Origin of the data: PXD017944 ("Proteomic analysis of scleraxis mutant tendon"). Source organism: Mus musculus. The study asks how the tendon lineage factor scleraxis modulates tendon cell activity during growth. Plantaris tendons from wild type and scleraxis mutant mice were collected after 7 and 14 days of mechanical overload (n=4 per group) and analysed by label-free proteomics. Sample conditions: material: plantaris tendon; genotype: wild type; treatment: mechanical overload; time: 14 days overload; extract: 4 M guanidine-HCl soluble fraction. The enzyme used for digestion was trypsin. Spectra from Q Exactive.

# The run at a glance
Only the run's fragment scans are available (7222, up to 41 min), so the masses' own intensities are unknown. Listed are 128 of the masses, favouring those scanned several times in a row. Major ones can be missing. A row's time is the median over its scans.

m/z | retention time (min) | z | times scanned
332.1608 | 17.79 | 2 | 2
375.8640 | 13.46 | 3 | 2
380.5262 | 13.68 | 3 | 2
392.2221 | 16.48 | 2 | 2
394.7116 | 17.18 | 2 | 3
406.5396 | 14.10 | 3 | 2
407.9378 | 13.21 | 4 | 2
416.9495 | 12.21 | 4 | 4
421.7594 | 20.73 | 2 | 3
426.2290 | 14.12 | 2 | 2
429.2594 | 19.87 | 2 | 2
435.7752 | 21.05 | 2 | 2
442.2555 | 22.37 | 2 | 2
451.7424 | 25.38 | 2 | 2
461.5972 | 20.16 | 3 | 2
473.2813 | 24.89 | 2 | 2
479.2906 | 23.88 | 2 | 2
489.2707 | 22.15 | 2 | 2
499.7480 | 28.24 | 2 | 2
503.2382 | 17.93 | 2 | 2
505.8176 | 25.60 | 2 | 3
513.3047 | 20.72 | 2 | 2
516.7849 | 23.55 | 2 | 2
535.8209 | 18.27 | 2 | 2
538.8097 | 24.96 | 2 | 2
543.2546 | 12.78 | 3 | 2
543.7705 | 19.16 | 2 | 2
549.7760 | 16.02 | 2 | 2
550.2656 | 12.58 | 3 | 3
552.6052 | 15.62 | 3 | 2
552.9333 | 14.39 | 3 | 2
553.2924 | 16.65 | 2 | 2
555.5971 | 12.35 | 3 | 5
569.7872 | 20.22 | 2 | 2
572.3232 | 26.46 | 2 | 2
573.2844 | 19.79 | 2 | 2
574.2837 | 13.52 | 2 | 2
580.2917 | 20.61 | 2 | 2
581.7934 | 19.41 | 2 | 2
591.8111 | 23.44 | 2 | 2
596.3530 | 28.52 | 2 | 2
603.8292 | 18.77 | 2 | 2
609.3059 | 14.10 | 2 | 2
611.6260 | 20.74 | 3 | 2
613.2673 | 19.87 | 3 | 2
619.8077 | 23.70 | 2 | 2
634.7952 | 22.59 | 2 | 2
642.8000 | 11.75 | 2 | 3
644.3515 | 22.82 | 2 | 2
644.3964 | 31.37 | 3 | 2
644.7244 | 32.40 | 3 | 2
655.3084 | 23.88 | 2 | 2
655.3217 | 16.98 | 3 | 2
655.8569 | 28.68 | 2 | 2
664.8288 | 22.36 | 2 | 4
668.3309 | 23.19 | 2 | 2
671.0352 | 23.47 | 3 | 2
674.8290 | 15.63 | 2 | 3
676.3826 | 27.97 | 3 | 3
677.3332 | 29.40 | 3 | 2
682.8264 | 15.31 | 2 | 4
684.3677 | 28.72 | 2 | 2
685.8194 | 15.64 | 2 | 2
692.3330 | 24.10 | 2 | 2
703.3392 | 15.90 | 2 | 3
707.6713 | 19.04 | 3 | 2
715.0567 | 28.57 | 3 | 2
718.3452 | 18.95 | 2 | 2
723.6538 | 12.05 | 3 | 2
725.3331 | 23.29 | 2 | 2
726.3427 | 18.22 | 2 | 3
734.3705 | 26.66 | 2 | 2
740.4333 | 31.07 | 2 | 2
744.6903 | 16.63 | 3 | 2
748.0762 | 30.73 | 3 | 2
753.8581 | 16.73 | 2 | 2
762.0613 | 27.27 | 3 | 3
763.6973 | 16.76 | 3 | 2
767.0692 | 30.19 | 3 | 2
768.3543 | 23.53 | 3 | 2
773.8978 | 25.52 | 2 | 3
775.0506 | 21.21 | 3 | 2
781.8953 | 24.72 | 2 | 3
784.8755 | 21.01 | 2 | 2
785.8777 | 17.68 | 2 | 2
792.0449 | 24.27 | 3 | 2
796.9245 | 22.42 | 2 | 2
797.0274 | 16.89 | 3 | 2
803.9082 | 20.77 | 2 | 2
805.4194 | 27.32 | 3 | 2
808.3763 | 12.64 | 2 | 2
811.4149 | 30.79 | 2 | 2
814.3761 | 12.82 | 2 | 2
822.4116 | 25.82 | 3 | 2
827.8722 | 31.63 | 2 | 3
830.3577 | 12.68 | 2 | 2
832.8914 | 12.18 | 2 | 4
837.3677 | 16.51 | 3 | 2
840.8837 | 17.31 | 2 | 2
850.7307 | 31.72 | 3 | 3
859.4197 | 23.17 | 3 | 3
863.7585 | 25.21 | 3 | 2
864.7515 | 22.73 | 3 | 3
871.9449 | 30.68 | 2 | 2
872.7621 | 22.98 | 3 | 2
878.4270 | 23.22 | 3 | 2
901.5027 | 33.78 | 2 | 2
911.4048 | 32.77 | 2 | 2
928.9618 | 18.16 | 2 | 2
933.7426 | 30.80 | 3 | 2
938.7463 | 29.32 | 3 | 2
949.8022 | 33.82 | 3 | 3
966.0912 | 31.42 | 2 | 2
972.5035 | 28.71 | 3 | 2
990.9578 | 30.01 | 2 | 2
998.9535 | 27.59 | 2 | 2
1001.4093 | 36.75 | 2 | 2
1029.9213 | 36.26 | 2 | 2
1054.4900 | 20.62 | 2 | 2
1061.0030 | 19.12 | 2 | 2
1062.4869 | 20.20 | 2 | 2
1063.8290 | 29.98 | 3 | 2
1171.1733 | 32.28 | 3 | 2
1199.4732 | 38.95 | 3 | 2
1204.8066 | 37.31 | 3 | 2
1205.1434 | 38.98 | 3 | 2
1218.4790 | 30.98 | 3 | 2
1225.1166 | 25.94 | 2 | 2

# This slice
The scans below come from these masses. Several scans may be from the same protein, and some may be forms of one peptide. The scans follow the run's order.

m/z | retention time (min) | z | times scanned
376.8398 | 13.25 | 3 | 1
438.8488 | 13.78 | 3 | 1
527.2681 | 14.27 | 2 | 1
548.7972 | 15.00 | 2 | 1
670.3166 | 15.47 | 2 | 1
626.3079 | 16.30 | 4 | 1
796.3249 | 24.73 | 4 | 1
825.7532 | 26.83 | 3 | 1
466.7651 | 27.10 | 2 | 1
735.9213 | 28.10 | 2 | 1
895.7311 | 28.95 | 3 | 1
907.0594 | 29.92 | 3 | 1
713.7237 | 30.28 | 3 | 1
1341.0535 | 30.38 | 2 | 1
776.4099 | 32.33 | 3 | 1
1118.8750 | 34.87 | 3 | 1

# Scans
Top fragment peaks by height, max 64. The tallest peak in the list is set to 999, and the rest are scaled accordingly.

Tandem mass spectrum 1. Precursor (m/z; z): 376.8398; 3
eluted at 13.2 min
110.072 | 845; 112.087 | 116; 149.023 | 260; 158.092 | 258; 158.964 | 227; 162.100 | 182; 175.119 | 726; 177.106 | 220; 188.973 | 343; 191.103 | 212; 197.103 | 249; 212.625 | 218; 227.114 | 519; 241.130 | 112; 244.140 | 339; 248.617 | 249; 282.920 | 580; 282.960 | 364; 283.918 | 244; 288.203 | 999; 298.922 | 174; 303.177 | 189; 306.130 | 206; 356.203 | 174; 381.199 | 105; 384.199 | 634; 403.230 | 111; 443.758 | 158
Matches:
1. SRHDDDDIR (confidence 0.99)
Annotated peaks:
ion	m/z
y1	175.12
y2	288.20
y3	403.23
b2	244.14
b3	381.20
b3(2+)	191.10
b4(2+)	248.62
b5(2+)	306.13
y1-NH3	158.09
b2-NH3	227.11
imm H	110.07
imm R-NH3	112.09

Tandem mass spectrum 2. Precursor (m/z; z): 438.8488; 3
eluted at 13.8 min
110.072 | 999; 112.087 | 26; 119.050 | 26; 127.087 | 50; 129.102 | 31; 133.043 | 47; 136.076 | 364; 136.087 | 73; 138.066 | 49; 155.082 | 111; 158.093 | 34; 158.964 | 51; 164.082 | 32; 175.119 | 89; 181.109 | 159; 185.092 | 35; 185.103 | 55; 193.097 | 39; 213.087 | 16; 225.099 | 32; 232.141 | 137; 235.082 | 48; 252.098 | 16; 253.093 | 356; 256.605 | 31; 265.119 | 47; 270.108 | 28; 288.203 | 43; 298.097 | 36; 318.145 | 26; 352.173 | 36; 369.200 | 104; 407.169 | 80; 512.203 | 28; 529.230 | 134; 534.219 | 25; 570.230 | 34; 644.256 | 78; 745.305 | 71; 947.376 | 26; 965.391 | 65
Matches:
1. HDPGYTDC[+57.0215]HGR (confidence 0.99)
Annotated peaks:
ion	m/z
y1	175.12
y2	232.14
y3	369.20
y3(2+)	185.10
y4	529.23
y4(2+)	265.12
y5	644.26
y6	745.31
y8	965.39
b2	253.09
b4	407.17
b5	570.23
y1-NH3	158.09
y3-NH3	352.17
y4-NH3	512.20
y4-NH3(2+)	256.61
y8-H2O	947.38
b2-H2O	235.08
a2	225.10
internal-PG-CO	127.09
internal-PG	155.08
internal-DP-CO	185.09
internal-DP	213.09
internal-DPG	270.11
internal-C[+57.0215]H	298.10
internal-PGY	318.15
internal-PGYTD	534.22
imm H	110.07
imm R-NH3	112.09
imm C(cam)	133.04
imm Y	136.08

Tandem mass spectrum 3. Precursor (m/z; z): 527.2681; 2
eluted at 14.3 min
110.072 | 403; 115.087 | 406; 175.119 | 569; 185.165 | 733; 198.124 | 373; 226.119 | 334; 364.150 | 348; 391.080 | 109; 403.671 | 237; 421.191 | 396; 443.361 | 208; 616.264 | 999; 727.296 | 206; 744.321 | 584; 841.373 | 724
Matches:
1. VIPQGSC[+57.0215]HR (confidence 0.99)
Annotated peaks:
ion	m/z
y1	175.12
y5	616.26
y6	744.32
y7	841.37
y7(2+)	421.19
y6-NH3	727.30
y6-NH3(2+)	364.15
a2	185.17
internal-PQ-CO	198.12
internal-PQ	226.12
imm H	110.07

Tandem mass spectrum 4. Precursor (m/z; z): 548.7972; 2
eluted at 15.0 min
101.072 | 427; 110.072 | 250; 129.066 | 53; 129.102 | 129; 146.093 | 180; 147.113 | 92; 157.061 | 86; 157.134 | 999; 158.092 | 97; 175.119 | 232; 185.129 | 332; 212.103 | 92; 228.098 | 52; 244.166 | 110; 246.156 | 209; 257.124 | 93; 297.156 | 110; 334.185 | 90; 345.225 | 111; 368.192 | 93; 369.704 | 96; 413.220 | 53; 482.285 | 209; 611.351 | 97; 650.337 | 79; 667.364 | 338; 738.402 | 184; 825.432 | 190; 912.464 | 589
Matches:
1. ALSSAGQHVAR (confidence 0.99)
Annotated peaks:
ion	m/z
y1	175.12
y2	246.16
y3	345.23
y4	482.29
y6	667.36
y6(2+)	334.19
y7	738.40
y7(2+)	369.70
y8	825.43
y8(2+)	413.22
y9	912.46
b2	185.13
y1-NH3	158.09
y6-NH3	650.34
a2	157.13
a3	244.17
internal-AG	129.07
internal-AGQ	257.12
imm Q	101.07
imm H	110.07

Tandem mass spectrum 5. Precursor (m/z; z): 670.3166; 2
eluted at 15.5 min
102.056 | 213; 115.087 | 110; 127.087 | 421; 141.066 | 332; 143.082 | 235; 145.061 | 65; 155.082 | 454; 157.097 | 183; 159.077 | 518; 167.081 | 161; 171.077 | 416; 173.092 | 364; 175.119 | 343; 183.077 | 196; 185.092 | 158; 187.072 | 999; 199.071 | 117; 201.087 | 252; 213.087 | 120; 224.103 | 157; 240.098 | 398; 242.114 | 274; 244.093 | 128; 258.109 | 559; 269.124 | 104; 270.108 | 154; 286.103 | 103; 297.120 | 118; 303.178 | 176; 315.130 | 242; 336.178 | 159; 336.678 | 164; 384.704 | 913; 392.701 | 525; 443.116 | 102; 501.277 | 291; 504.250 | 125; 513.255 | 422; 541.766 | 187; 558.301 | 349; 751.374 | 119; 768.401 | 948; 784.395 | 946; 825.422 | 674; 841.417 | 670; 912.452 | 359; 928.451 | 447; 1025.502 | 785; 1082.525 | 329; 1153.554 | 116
Matches:
1. GEAGP[+15.9949]SGPP[+15.9949]GPTGAR (confidence 0.50)
2. GEAGPSGP[+15.9949]P[+15.9949]GPTGAR (confidence 0.20)
3. none of these (confidence 0.30)
Annotated peaks (first sequence):
ion	m/z
y1	175.12
y3	303.18
y5	501.28
y6	558.30
y7(2+)	336.18
y8	768.40
y8(2+)	384.70
y9	825.42
y10	912.45
y11	1025.50
y11(2+)	513.26
y12	1082.53
y12(2+)	541.77
y13	1153.55
b2	187.07
b3	258.11
b4	315.13
y8-NH3	751.37
y11-H2O(2+)	504.25
b3-H2O	240.10
b4-H2O	297.12
a2	159.08
internal-GP-CO	127.09
internal-GP[+15.9949]-CO	143.08
internal-SG	145.06
internal-GP	155.08
internal-GP[+15.9949]	171.08
internal-EA-CO	173.09
internal-EA-H2O	183.08
internal-EA	201.09
internal-AGP[+15.9949]	242.11
imm E	102.06

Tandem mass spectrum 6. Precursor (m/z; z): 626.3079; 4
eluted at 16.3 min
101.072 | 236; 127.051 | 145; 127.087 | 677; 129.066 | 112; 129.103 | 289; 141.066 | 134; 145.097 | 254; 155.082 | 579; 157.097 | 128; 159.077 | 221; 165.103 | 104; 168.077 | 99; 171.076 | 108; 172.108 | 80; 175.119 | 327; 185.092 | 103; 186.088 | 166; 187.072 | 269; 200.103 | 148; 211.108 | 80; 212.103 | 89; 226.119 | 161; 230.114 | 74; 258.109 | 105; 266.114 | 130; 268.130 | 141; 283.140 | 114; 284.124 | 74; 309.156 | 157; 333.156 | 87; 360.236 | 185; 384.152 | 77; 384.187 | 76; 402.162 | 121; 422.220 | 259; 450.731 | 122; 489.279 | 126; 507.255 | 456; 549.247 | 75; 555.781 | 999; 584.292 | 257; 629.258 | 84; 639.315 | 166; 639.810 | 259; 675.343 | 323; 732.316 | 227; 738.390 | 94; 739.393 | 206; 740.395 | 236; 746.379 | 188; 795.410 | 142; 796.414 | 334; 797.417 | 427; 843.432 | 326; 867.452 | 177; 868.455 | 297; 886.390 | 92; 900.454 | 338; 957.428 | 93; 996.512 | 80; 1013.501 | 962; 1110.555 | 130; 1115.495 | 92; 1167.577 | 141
Matches:
1. GDQGPKGETGPAGPQGAPGPAGEEGKR (confidence 0.90)
Annotated peaks:
ion	m/z
y1	175.12
y3	360.24
y4	489.28
y6	675.34
y7	746.38
y8	843.43
y8(2+)	422.22
y9	900.45
y9(2+)	450.73
y3-NH3(2+)	172.11
b6-H2O(2+)	283.14
imm Q	101.07

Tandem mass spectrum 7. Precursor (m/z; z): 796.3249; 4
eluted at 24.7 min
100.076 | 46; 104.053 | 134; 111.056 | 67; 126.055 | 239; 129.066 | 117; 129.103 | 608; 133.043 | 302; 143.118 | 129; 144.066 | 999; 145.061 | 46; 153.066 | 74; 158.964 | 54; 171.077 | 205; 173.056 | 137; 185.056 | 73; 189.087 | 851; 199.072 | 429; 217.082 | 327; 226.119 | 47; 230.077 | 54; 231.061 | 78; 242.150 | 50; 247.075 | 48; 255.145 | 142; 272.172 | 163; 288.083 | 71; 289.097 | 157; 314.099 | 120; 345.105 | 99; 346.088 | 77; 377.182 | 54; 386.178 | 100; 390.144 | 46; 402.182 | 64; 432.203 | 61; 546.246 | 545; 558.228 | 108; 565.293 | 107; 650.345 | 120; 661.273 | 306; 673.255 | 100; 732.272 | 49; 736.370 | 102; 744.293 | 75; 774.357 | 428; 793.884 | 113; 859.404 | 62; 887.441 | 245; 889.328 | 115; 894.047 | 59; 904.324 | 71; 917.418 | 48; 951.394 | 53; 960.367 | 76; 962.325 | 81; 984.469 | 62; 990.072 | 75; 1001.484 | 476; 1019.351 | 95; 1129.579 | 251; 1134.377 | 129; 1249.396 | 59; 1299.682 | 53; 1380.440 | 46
Matches:
1. DTDGDGRGDAC[+57.0215]DDDMDGDGIKNILDNC[+57.0215]PR (confidence 0.99)
Annotated peaks:
ion	m/z
y2	272.17
y3	432.20
y4	546.25
y5	661.27
y6	774.36
y7	887.44
y8	1001.48
y9	1129.58
y9(2+)	565.29
y11	1299.68
y11(2+)	650.35
y13(2+)	736.37
y14(2+)	793.88
y15(2+)	859.40
b2	217.08
b9	889.33
b10	960.37
y2-NH3	255.15
b2-H2O	199.07
b3-H2O	314.10
a2	189.09
internal-DG-CO	145.06
internal-DG	173.06
internal-DN	230.08
internal-DD	231.06
internal-DM	247.08
internal-DGD	288.08
internal-DGDG	345.11
internal-DDD	346.09
internal-GDGR	386.18
imm M	104.05
imm C(cam)	133.04

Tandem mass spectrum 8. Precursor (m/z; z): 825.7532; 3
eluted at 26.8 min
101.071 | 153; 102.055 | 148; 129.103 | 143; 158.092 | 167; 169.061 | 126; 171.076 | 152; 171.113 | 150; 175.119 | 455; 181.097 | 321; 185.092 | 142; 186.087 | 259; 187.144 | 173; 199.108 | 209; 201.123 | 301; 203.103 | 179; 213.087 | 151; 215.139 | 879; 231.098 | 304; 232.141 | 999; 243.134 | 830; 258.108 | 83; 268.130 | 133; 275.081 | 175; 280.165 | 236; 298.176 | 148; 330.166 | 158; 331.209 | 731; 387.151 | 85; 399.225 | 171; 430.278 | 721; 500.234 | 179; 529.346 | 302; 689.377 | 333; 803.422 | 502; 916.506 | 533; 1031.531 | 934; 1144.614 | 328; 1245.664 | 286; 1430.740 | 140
Matches:
1. IETSSPTVTEGQTLDLNC[+57.0215]VVVGR (confidence 0.99)
Annotated peaks:
ion	m/z
y1	175.12
y2	232.14
y3	331.21
y4	430.28
y5	529.35
y6	689.38
y7	803.42
y8	916.51
y9	1031.53
y10	1144.61
y11	1245.66
y13	1430.74
b2	243.13
y1-NH3	158.09
b5-H2O	500.23
a2	215.14
internal-PT-CO	171.11
internal-PT-H2O	181.10
internal-SP	185.09
internal-GQ	186.09
internal-PT	199.11
internal-TV	201.12
internal-ET-CO	203.10
internal-ET-H2O	213.09
internal-ET	231.10
internal-NC[+57.0215]	275.08
internal-PTV-H2O	280.17
internal-PTV	298.18
internal-VTE	330.17
internal-PTVT	399.23
imm Q	101.07
imm E	102.06

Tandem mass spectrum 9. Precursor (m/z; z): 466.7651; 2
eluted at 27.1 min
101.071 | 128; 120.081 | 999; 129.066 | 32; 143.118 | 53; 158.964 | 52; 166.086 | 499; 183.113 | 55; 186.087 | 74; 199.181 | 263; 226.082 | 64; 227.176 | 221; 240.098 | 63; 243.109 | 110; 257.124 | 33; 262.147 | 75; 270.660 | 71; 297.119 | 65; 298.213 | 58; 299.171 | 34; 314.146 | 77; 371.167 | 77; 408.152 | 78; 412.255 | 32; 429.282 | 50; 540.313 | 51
Matches:
1. LLANQQVF (confidence 0.98)
Annotated peaks:
ion	m/z
y1	166.09
b2	227.18
b3	298.21
b4	412.26
b5	540.31
a2	199.18
internal-AN	186.09
internal-NQ	243.11
internal-QQ	257.12
internal-LAN	299.17
internal-ANQ	314.15
internal-NQQ	371.17
imm Q	101.07
imm F	120.08

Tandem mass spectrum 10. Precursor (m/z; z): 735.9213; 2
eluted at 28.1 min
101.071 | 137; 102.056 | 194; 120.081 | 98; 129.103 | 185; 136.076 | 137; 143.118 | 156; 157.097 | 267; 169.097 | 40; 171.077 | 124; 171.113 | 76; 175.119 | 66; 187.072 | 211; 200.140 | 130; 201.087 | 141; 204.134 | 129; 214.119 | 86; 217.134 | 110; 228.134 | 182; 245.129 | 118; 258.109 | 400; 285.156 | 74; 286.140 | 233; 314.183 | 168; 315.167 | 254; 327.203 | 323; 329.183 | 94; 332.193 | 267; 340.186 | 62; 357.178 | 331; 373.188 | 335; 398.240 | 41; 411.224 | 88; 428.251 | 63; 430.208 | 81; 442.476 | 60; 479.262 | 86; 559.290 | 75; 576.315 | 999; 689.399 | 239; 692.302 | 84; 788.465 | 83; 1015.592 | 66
Matches:
1. VGEAVNLVIPFQGK (confidence 0.99)
Annotated peaks:
ion	m/z
y2	204.13
y3	332.19
y4	479.26
y5	576.32
y6	689.40
y7	788.47
y9	1015.59
b2	157.10
b3	286.14
b4	357.18
y3-H2O	314.18
y3-NH3	315.17
y5-NH3	559.29
a2	129.10
a4	329.18
internal-AV-CO	143.12
internal-AV	171.11
internal-GE	187.07
internal-NL-CO	200.14
internal-EA	201.09
internal-VN	214.12
internal-PF-CO	217.13
internal-NL	228.13
internal-PF	245.13
internal-GEA	258.11
internal-AVN	285.16
internal-VNL	327.20
internal-PFQ	373.19
internal-AVNL	398.24
internal-PFQG	430.21
imm Q	101.07
imm E	102.06
imm F	120.08

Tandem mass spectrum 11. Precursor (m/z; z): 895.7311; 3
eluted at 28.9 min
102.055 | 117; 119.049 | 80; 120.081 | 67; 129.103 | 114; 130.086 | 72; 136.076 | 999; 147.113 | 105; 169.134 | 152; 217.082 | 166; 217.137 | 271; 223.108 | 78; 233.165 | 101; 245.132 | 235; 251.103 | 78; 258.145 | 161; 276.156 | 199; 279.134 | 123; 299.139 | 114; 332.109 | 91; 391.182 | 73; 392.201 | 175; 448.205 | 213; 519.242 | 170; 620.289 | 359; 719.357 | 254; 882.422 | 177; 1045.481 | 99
Matches:
1. IMFINNC[+57.0215]SLTDDSEYYVTAGDEK (confidence 0.99)
Annotated peaks:
ion	m/z
y1	147.11
y2	276.16
y3	391.18
y4	448.21
y5	519.24
y6	620.29
y7	719.36
y8	882.42
y9	1045.48
b2	245.13
b3	392.20
y1-H2O	129.10
y1-NH3	130.09
y2-H2O	258.15
a2	217.14
internal-TD	217.08
internal-TDD	332.11
imm E	102.06
imm F	120.08
imm Y	136.08

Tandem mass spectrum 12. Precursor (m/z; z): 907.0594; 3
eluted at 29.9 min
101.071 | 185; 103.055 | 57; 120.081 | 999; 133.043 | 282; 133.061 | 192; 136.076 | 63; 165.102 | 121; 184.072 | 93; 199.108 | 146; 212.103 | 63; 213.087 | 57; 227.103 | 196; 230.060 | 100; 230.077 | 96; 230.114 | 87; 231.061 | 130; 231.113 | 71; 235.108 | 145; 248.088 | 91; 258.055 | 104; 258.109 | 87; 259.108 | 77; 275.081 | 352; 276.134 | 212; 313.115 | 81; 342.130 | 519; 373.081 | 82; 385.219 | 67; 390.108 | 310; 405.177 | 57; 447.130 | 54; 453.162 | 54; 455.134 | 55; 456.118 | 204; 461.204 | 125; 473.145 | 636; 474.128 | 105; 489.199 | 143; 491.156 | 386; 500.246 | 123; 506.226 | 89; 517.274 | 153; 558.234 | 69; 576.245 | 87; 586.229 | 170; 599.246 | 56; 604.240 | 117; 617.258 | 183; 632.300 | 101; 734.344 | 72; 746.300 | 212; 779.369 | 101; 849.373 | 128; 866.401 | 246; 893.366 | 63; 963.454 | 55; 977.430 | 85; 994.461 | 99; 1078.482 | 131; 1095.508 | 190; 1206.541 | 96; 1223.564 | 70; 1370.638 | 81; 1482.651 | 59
Matches:
1. C[+57.0215]NDTIPEDFQEFQTQSFDRLDN (confidence 0.99)
Annotated peaks:
ion	m/z
y1	133.06
y2	248.09
y4	517.27
y5	632.30
y6	779.37
y7	866.40
y8	994.46
y9	1095.51
y10	1223.56
y11	1370.64
b2	275.08
b3	390.11
b4	491.16
b5	604.24
y2-H2O	230.08
y2-NH3	231.06
y4-NH3	500.25
y7-NH3	849.37
y8-NH3	977.43
y9-NH3	1078.48
y10-NH3	1206.54
y12-NH3	1482.65
b2-NH3	258.06
b3-NH3	373.08
b4-H2O	473.15
b4-NH3	474.13
b5-H2O	586.23
a1	133.04
a5	576.25
internal-PE-CO	199.11
internal-QT-H2O	212.10
internal-PE	227.10
internal-QT	230.11
internal-SF	235.11
internal-QE	258.11
internal-FQ	276.13
internal-PED	342.13
internal-DRL	385.22
internal-FQE	405.18
internal-PEDF	489.20
internal-EFQT	506.23
internal-PEDFQ	617.26
internal-PEDFQE	746.30
imm Q	101.07
imm F	120.08

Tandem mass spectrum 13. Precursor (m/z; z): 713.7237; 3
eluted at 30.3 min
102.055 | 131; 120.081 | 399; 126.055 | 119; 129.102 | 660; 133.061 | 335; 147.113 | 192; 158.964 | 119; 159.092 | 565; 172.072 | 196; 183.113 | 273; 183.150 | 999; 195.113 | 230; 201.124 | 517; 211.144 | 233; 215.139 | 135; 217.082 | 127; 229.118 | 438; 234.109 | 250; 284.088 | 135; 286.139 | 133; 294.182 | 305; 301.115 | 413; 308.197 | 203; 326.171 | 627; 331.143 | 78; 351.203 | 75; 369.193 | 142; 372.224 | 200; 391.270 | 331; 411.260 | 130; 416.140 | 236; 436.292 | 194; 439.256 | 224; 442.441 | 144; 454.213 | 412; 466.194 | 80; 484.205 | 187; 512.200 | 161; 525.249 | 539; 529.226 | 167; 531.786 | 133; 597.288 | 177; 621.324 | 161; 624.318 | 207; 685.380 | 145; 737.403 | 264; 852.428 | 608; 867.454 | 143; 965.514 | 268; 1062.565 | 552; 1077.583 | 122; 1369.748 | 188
Matches:
1. LDGNEIKPPIPIDLVAC[+57.0215]FK (confidence 0.99)
Annotated peaks:
ion	m/z
y1	147.11
y2	294.18
y3	454.21
y4	525.25
y5	624.32
y6	737.40
y7	852.43
y8	965.51
y9	1062.57
y9(2+)	531.79
y12	1369.75
y12(2+)	685.38
b2	229.12
b3	286.14
b5	529.23
b8	867.45
y1-H2O	129.10
b5-NH3	512.20
a2	201.12
internal-GN	172.07
internal-PI-CO	183.15
internal-PP	195.11
internal-PI	211.14
internal-GNE	301.12
internal-PPI	308.20
internal-PID	326.17
internal-VAC[+57.0215]	331.14
internal-DGNE	416.14
internal-IKPP	436.29
internal-IPID	439.26
imm E	102.06
imm F	120.08

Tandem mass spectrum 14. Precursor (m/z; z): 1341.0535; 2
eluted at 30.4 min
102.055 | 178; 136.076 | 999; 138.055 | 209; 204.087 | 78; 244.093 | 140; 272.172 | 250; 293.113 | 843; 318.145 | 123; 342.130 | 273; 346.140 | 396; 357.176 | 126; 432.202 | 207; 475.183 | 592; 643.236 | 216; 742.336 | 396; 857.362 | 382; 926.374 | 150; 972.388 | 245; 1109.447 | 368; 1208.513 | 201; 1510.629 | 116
Matches:
1. [-17.0265]-QAYEIQDPEDWDVHDDFYC[+57.0215]PR (confidence 0.90)
Annotated peaks:
ion	m/z
y2	272.17
y3	432.20
y5	742.34
y6	857.36
y7	972.39
y8	1109.45
y9	1208.51
b3	346.14
b4	475.18
a3	318.15
internal-QD	244.09
internal-YE	293.11
internal-DPE	342.13
internal-IQD	357.18
internal-PEDWD	643.24
imm E	102.06
imm Y	136.08

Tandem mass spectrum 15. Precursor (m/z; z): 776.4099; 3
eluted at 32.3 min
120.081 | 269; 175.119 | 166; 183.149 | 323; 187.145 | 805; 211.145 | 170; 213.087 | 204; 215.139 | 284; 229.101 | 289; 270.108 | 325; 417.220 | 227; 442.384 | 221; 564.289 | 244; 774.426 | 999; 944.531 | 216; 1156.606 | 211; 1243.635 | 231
Matches:
1. TIVDLGGTPMVSPDGLPLFGQGR (confidence 0.90)
Annotated peaks:
ion	m/z
y1	175.12
y4	417.22
y5	564.29
y7	774.43
y9	944.53
y11	1156.61
y12	1243.64
b2	215.14
a2	187.15
internal-LP-CO	183.15
internal-LP	211.15
internal-PD	213.09
internal-PM	229.10
internal-PDG	270.11
imm F	120.08

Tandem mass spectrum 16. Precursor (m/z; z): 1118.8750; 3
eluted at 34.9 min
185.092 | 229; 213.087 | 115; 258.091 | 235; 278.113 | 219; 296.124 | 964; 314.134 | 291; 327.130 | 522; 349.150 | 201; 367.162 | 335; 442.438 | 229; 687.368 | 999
Matches:
1. DPTAPC[+57.0215]SLTDALDHFQVESLDELIPNDLTK (confidence 0.60)
2. none of these (confidence 0.40)
Annotated peaks:
ion	m/z
y6	687.37
b2	213.09
b3	314.13
b3-H2O	296.12
b4-H2O	367.16
a2	185.09
internal-PC[+57.0215]	258.09
internal-PND	327.13

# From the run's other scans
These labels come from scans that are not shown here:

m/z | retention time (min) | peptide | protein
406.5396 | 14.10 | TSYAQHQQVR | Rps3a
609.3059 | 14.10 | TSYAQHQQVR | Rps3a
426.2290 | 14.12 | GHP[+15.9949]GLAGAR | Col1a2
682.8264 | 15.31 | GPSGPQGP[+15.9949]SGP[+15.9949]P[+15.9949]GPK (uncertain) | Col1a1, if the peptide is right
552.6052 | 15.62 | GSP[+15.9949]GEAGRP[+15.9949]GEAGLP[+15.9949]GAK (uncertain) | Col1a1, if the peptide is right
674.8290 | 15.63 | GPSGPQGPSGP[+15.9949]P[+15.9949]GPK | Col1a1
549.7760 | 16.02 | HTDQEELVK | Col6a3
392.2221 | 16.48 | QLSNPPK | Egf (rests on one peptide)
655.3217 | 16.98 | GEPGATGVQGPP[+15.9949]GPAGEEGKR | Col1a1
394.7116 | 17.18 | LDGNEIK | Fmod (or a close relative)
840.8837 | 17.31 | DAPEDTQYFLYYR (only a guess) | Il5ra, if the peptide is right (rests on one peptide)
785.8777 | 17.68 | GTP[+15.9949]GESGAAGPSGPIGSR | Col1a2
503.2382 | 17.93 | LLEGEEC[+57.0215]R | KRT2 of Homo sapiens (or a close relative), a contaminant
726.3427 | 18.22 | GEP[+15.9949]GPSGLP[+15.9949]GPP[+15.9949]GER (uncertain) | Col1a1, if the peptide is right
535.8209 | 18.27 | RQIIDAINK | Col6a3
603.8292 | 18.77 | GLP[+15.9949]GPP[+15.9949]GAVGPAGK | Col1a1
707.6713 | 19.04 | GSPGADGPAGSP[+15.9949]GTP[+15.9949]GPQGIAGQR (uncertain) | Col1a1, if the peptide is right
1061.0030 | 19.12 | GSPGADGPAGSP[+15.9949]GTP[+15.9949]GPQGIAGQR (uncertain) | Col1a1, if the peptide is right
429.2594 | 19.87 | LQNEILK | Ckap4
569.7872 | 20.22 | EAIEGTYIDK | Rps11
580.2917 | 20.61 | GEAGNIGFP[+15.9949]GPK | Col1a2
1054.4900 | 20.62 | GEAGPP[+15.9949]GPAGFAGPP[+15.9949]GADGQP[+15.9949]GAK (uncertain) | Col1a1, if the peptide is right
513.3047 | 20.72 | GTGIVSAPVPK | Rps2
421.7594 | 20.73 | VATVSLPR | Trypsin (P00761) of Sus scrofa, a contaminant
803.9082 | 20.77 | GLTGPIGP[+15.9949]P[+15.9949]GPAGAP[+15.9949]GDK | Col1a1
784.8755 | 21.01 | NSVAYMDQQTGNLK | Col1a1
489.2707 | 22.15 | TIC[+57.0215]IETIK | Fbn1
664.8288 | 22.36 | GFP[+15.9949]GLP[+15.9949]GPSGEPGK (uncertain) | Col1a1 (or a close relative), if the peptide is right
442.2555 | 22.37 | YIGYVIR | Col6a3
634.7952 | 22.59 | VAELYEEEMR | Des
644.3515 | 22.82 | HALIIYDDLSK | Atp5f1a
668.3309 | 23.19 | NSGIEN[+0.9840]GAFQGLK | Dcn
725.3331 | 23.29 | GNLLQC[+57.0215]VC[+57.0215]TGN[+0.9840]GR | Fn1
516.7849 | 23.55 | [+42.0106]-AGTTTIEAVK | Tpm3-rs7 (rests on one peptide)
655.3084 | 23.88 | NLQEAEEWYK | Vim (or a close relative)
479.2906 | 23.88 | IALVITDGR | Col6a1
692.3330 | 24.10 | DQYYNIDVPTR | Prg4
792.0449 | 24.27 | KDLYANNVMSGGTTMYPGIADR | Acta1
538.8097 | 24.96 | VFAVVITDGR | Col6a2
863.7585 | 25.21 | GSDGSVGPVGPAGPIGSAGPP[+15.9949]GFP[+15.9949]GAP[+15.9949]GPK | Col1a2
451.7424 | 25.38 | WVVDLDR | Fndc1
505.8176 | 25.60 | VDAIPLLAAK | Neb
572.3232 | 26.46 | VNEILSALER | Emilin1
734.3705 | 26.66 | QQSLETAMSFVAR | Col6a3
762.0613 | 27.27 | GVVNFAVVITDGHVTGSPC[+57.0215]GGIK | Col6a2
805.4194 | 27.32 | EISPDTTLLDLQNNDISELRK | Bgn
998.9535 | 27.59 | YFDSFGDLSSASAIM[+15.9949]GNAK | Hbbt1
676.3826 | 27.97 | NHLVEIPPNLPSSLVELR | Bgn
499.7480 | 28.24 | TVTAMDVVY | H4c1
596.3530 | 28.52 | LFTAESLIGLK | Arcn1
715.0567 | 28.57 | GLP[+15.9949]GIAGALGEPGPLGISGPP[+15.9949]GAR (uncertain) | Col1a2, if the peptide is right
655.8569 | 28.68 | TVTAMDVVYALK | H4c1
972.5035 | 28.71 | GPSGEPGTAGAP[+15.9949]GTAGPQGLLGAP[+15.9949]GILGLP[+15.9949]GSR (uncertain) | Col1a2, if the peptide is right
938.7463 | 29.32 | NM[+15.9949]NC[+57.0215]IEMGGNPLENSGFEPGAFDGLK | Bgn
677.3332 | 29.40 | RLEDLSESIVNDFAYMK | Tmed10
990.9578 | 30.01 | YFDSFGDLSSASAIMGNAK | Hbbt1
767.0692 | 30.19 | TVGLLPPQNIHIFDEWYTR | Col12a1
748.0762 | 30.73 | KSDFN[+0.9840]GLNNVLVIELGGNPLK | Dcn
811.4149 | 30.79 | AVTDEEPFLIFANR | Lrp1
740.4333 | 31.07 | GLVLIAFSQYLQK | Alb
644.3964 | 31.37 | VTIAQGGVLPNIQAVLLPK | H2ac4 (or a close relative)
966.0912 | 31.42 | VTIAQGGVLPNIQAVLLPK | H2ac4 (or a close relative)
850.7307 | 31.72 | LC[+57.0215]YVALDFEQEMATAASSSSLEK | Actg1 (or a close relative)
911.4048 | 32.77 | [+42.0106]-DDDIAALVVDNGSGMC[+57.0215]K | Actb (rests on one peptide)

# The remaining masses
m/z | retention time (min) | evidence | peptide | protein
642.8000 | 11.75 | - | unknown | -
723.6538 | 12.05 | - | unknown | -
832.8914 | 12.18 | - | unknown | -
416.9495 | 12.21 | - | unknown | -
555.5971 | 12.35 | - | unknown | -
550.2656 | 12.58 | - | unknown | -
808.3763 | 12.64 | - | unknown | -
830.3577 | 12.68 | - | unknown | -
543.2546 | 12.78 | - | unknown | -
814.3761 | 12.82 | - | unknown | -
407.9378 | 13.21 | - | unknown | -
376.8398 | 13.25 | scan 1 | SRHDDDDIR | Mrc2
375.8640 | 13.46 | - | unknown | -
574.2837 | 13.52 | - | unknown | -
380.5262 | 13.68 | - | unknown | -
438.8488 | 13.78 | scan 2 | HDPGYTDC[+57.0215]HGR | Fndc1
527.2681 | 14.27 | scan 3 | VIPQGSC[+57.0215]HR | Cilp
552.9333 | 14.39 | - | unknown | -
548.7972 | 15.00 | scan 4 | ALSSAGQHVAR | Hspg2
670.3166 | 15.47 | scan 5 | GEAGP[+15.9949]SGPP[+15.9949]GPTGAR (uncertain) | Col1a1, if the peptide is right
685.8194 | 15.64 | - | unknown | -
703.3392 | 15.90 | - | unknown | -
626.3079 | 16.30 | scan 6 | GDQGPKGETGPAGPQGAPGPAGEEGKR | Col2a1
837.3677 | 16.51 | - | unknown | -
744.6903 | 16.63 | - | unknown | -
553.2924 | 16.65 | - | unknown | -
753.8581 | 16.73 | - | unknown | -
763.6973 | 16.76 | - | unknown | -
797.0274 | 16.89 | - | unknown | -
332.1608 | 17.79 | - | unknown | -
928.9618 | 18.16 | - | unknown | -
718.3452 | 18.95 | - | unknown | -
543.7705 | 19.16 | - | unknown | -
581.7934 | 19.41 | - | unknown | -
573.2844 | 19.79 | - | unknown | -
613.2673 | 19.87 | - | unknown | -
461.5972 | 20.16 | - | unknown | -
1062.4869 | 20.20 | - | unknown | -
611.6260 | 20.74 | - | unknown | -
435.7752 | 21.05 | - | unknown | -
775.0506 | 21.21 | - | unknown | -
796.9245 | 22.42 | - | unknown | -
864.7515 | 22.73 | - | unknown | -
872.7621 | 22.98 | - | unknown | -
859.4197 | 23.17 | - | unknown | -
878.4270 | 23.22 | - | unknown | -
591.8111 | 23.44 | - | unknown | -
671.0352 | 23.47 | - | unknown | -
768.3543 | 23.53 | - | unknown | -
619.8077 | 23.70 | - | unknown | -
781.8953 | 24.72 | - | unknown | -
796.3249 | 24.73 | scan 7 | DTDGDGRGDAC[+57.0215]DDDMDGDGIKNILDNC[+57.0215]PR | Thbs4
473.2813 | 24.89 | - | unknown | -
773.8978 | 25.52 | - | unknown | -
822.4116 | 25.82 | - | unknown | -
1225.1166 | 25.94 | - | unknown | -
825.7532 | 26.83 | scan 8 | IETSSPTVTEGQTLDLNC[+57.0215]VVVGR | a variant or close relative of Hspg2
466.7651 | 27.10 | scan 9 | LLANQQVF | Lima1
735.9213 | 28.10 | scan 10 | VGEAVNLVIPFQGK | Mybpc1
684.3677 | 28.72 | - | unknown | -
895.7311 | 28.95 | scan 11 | IMFINNC[+57.0215]SLTDDSEYYVTAGDEK | Mybpc1
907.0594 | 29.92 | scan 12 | C[+57.0215]NDTIPEDFQEFQTQSFDRLDN | Thbs4
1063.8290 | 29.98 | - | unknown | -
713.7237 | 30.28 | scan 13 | LDGNEIKPPIPIDLVAC[+57.0215]FK | Kera
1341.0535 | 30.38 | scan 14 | [-17.0265]-QAYEIQDPEDWDVHDDFYC[+57.0215]PR | Kera
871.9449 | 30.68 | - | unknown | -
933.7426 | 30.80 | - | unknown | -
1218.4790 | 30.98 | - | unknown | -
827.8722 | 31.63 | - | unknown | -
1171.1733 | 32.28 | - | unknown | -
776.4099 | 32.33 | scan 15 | TIVDLGGTPMVSPDGLPLFGQGR | Fndc1
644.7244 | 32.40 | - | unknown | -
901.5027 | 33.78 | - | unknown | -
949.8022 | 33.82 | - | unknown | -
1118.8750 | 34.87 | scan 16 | DPTAPC[+57.0215]SLTDALDHFQVESLDELIPNDLTK (uncertain) | Fndc1, if the peptide is right
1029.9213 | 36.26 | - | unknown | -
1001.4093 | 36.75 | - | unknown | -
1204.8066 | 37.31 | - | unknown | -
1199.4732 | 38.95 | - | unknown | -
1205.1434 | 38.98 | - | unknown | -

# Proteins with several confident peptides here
- Scans 2 and 15: 2 peptides of Fibronectin type III domain-containing protein 1 (Fndc1, A0A6I8MWX0). These scans cover residues 1327-1349 and 1713-1723 of its 1833 residues. Scan 16 may belong here too.
- Scans 4 and 8: 2 peptides of Basement membrane-specific heparan sulfate proteoglycan core protein (Hspg2, Q05793) or of its close relatives.
- Scans 7 and 12: 2 peptides of Thrombospondin-4 (Thbs4, Q9Z1T2). These scans cover residues 558-586 and 942-963 of its 963 residues.
- Scans 10 and 11: 2 peptides of Myosin-binding protein C, slow-type (Mybpc1, A0A571BEN1). These scans cover residues 295-317 and 822-835 of its 1139 residues.
- Scans 13 and 14: 2 peptides of Keratocan (Kera, O35367). These scans cover residues 25-45 and 326-344 of its 351 residues.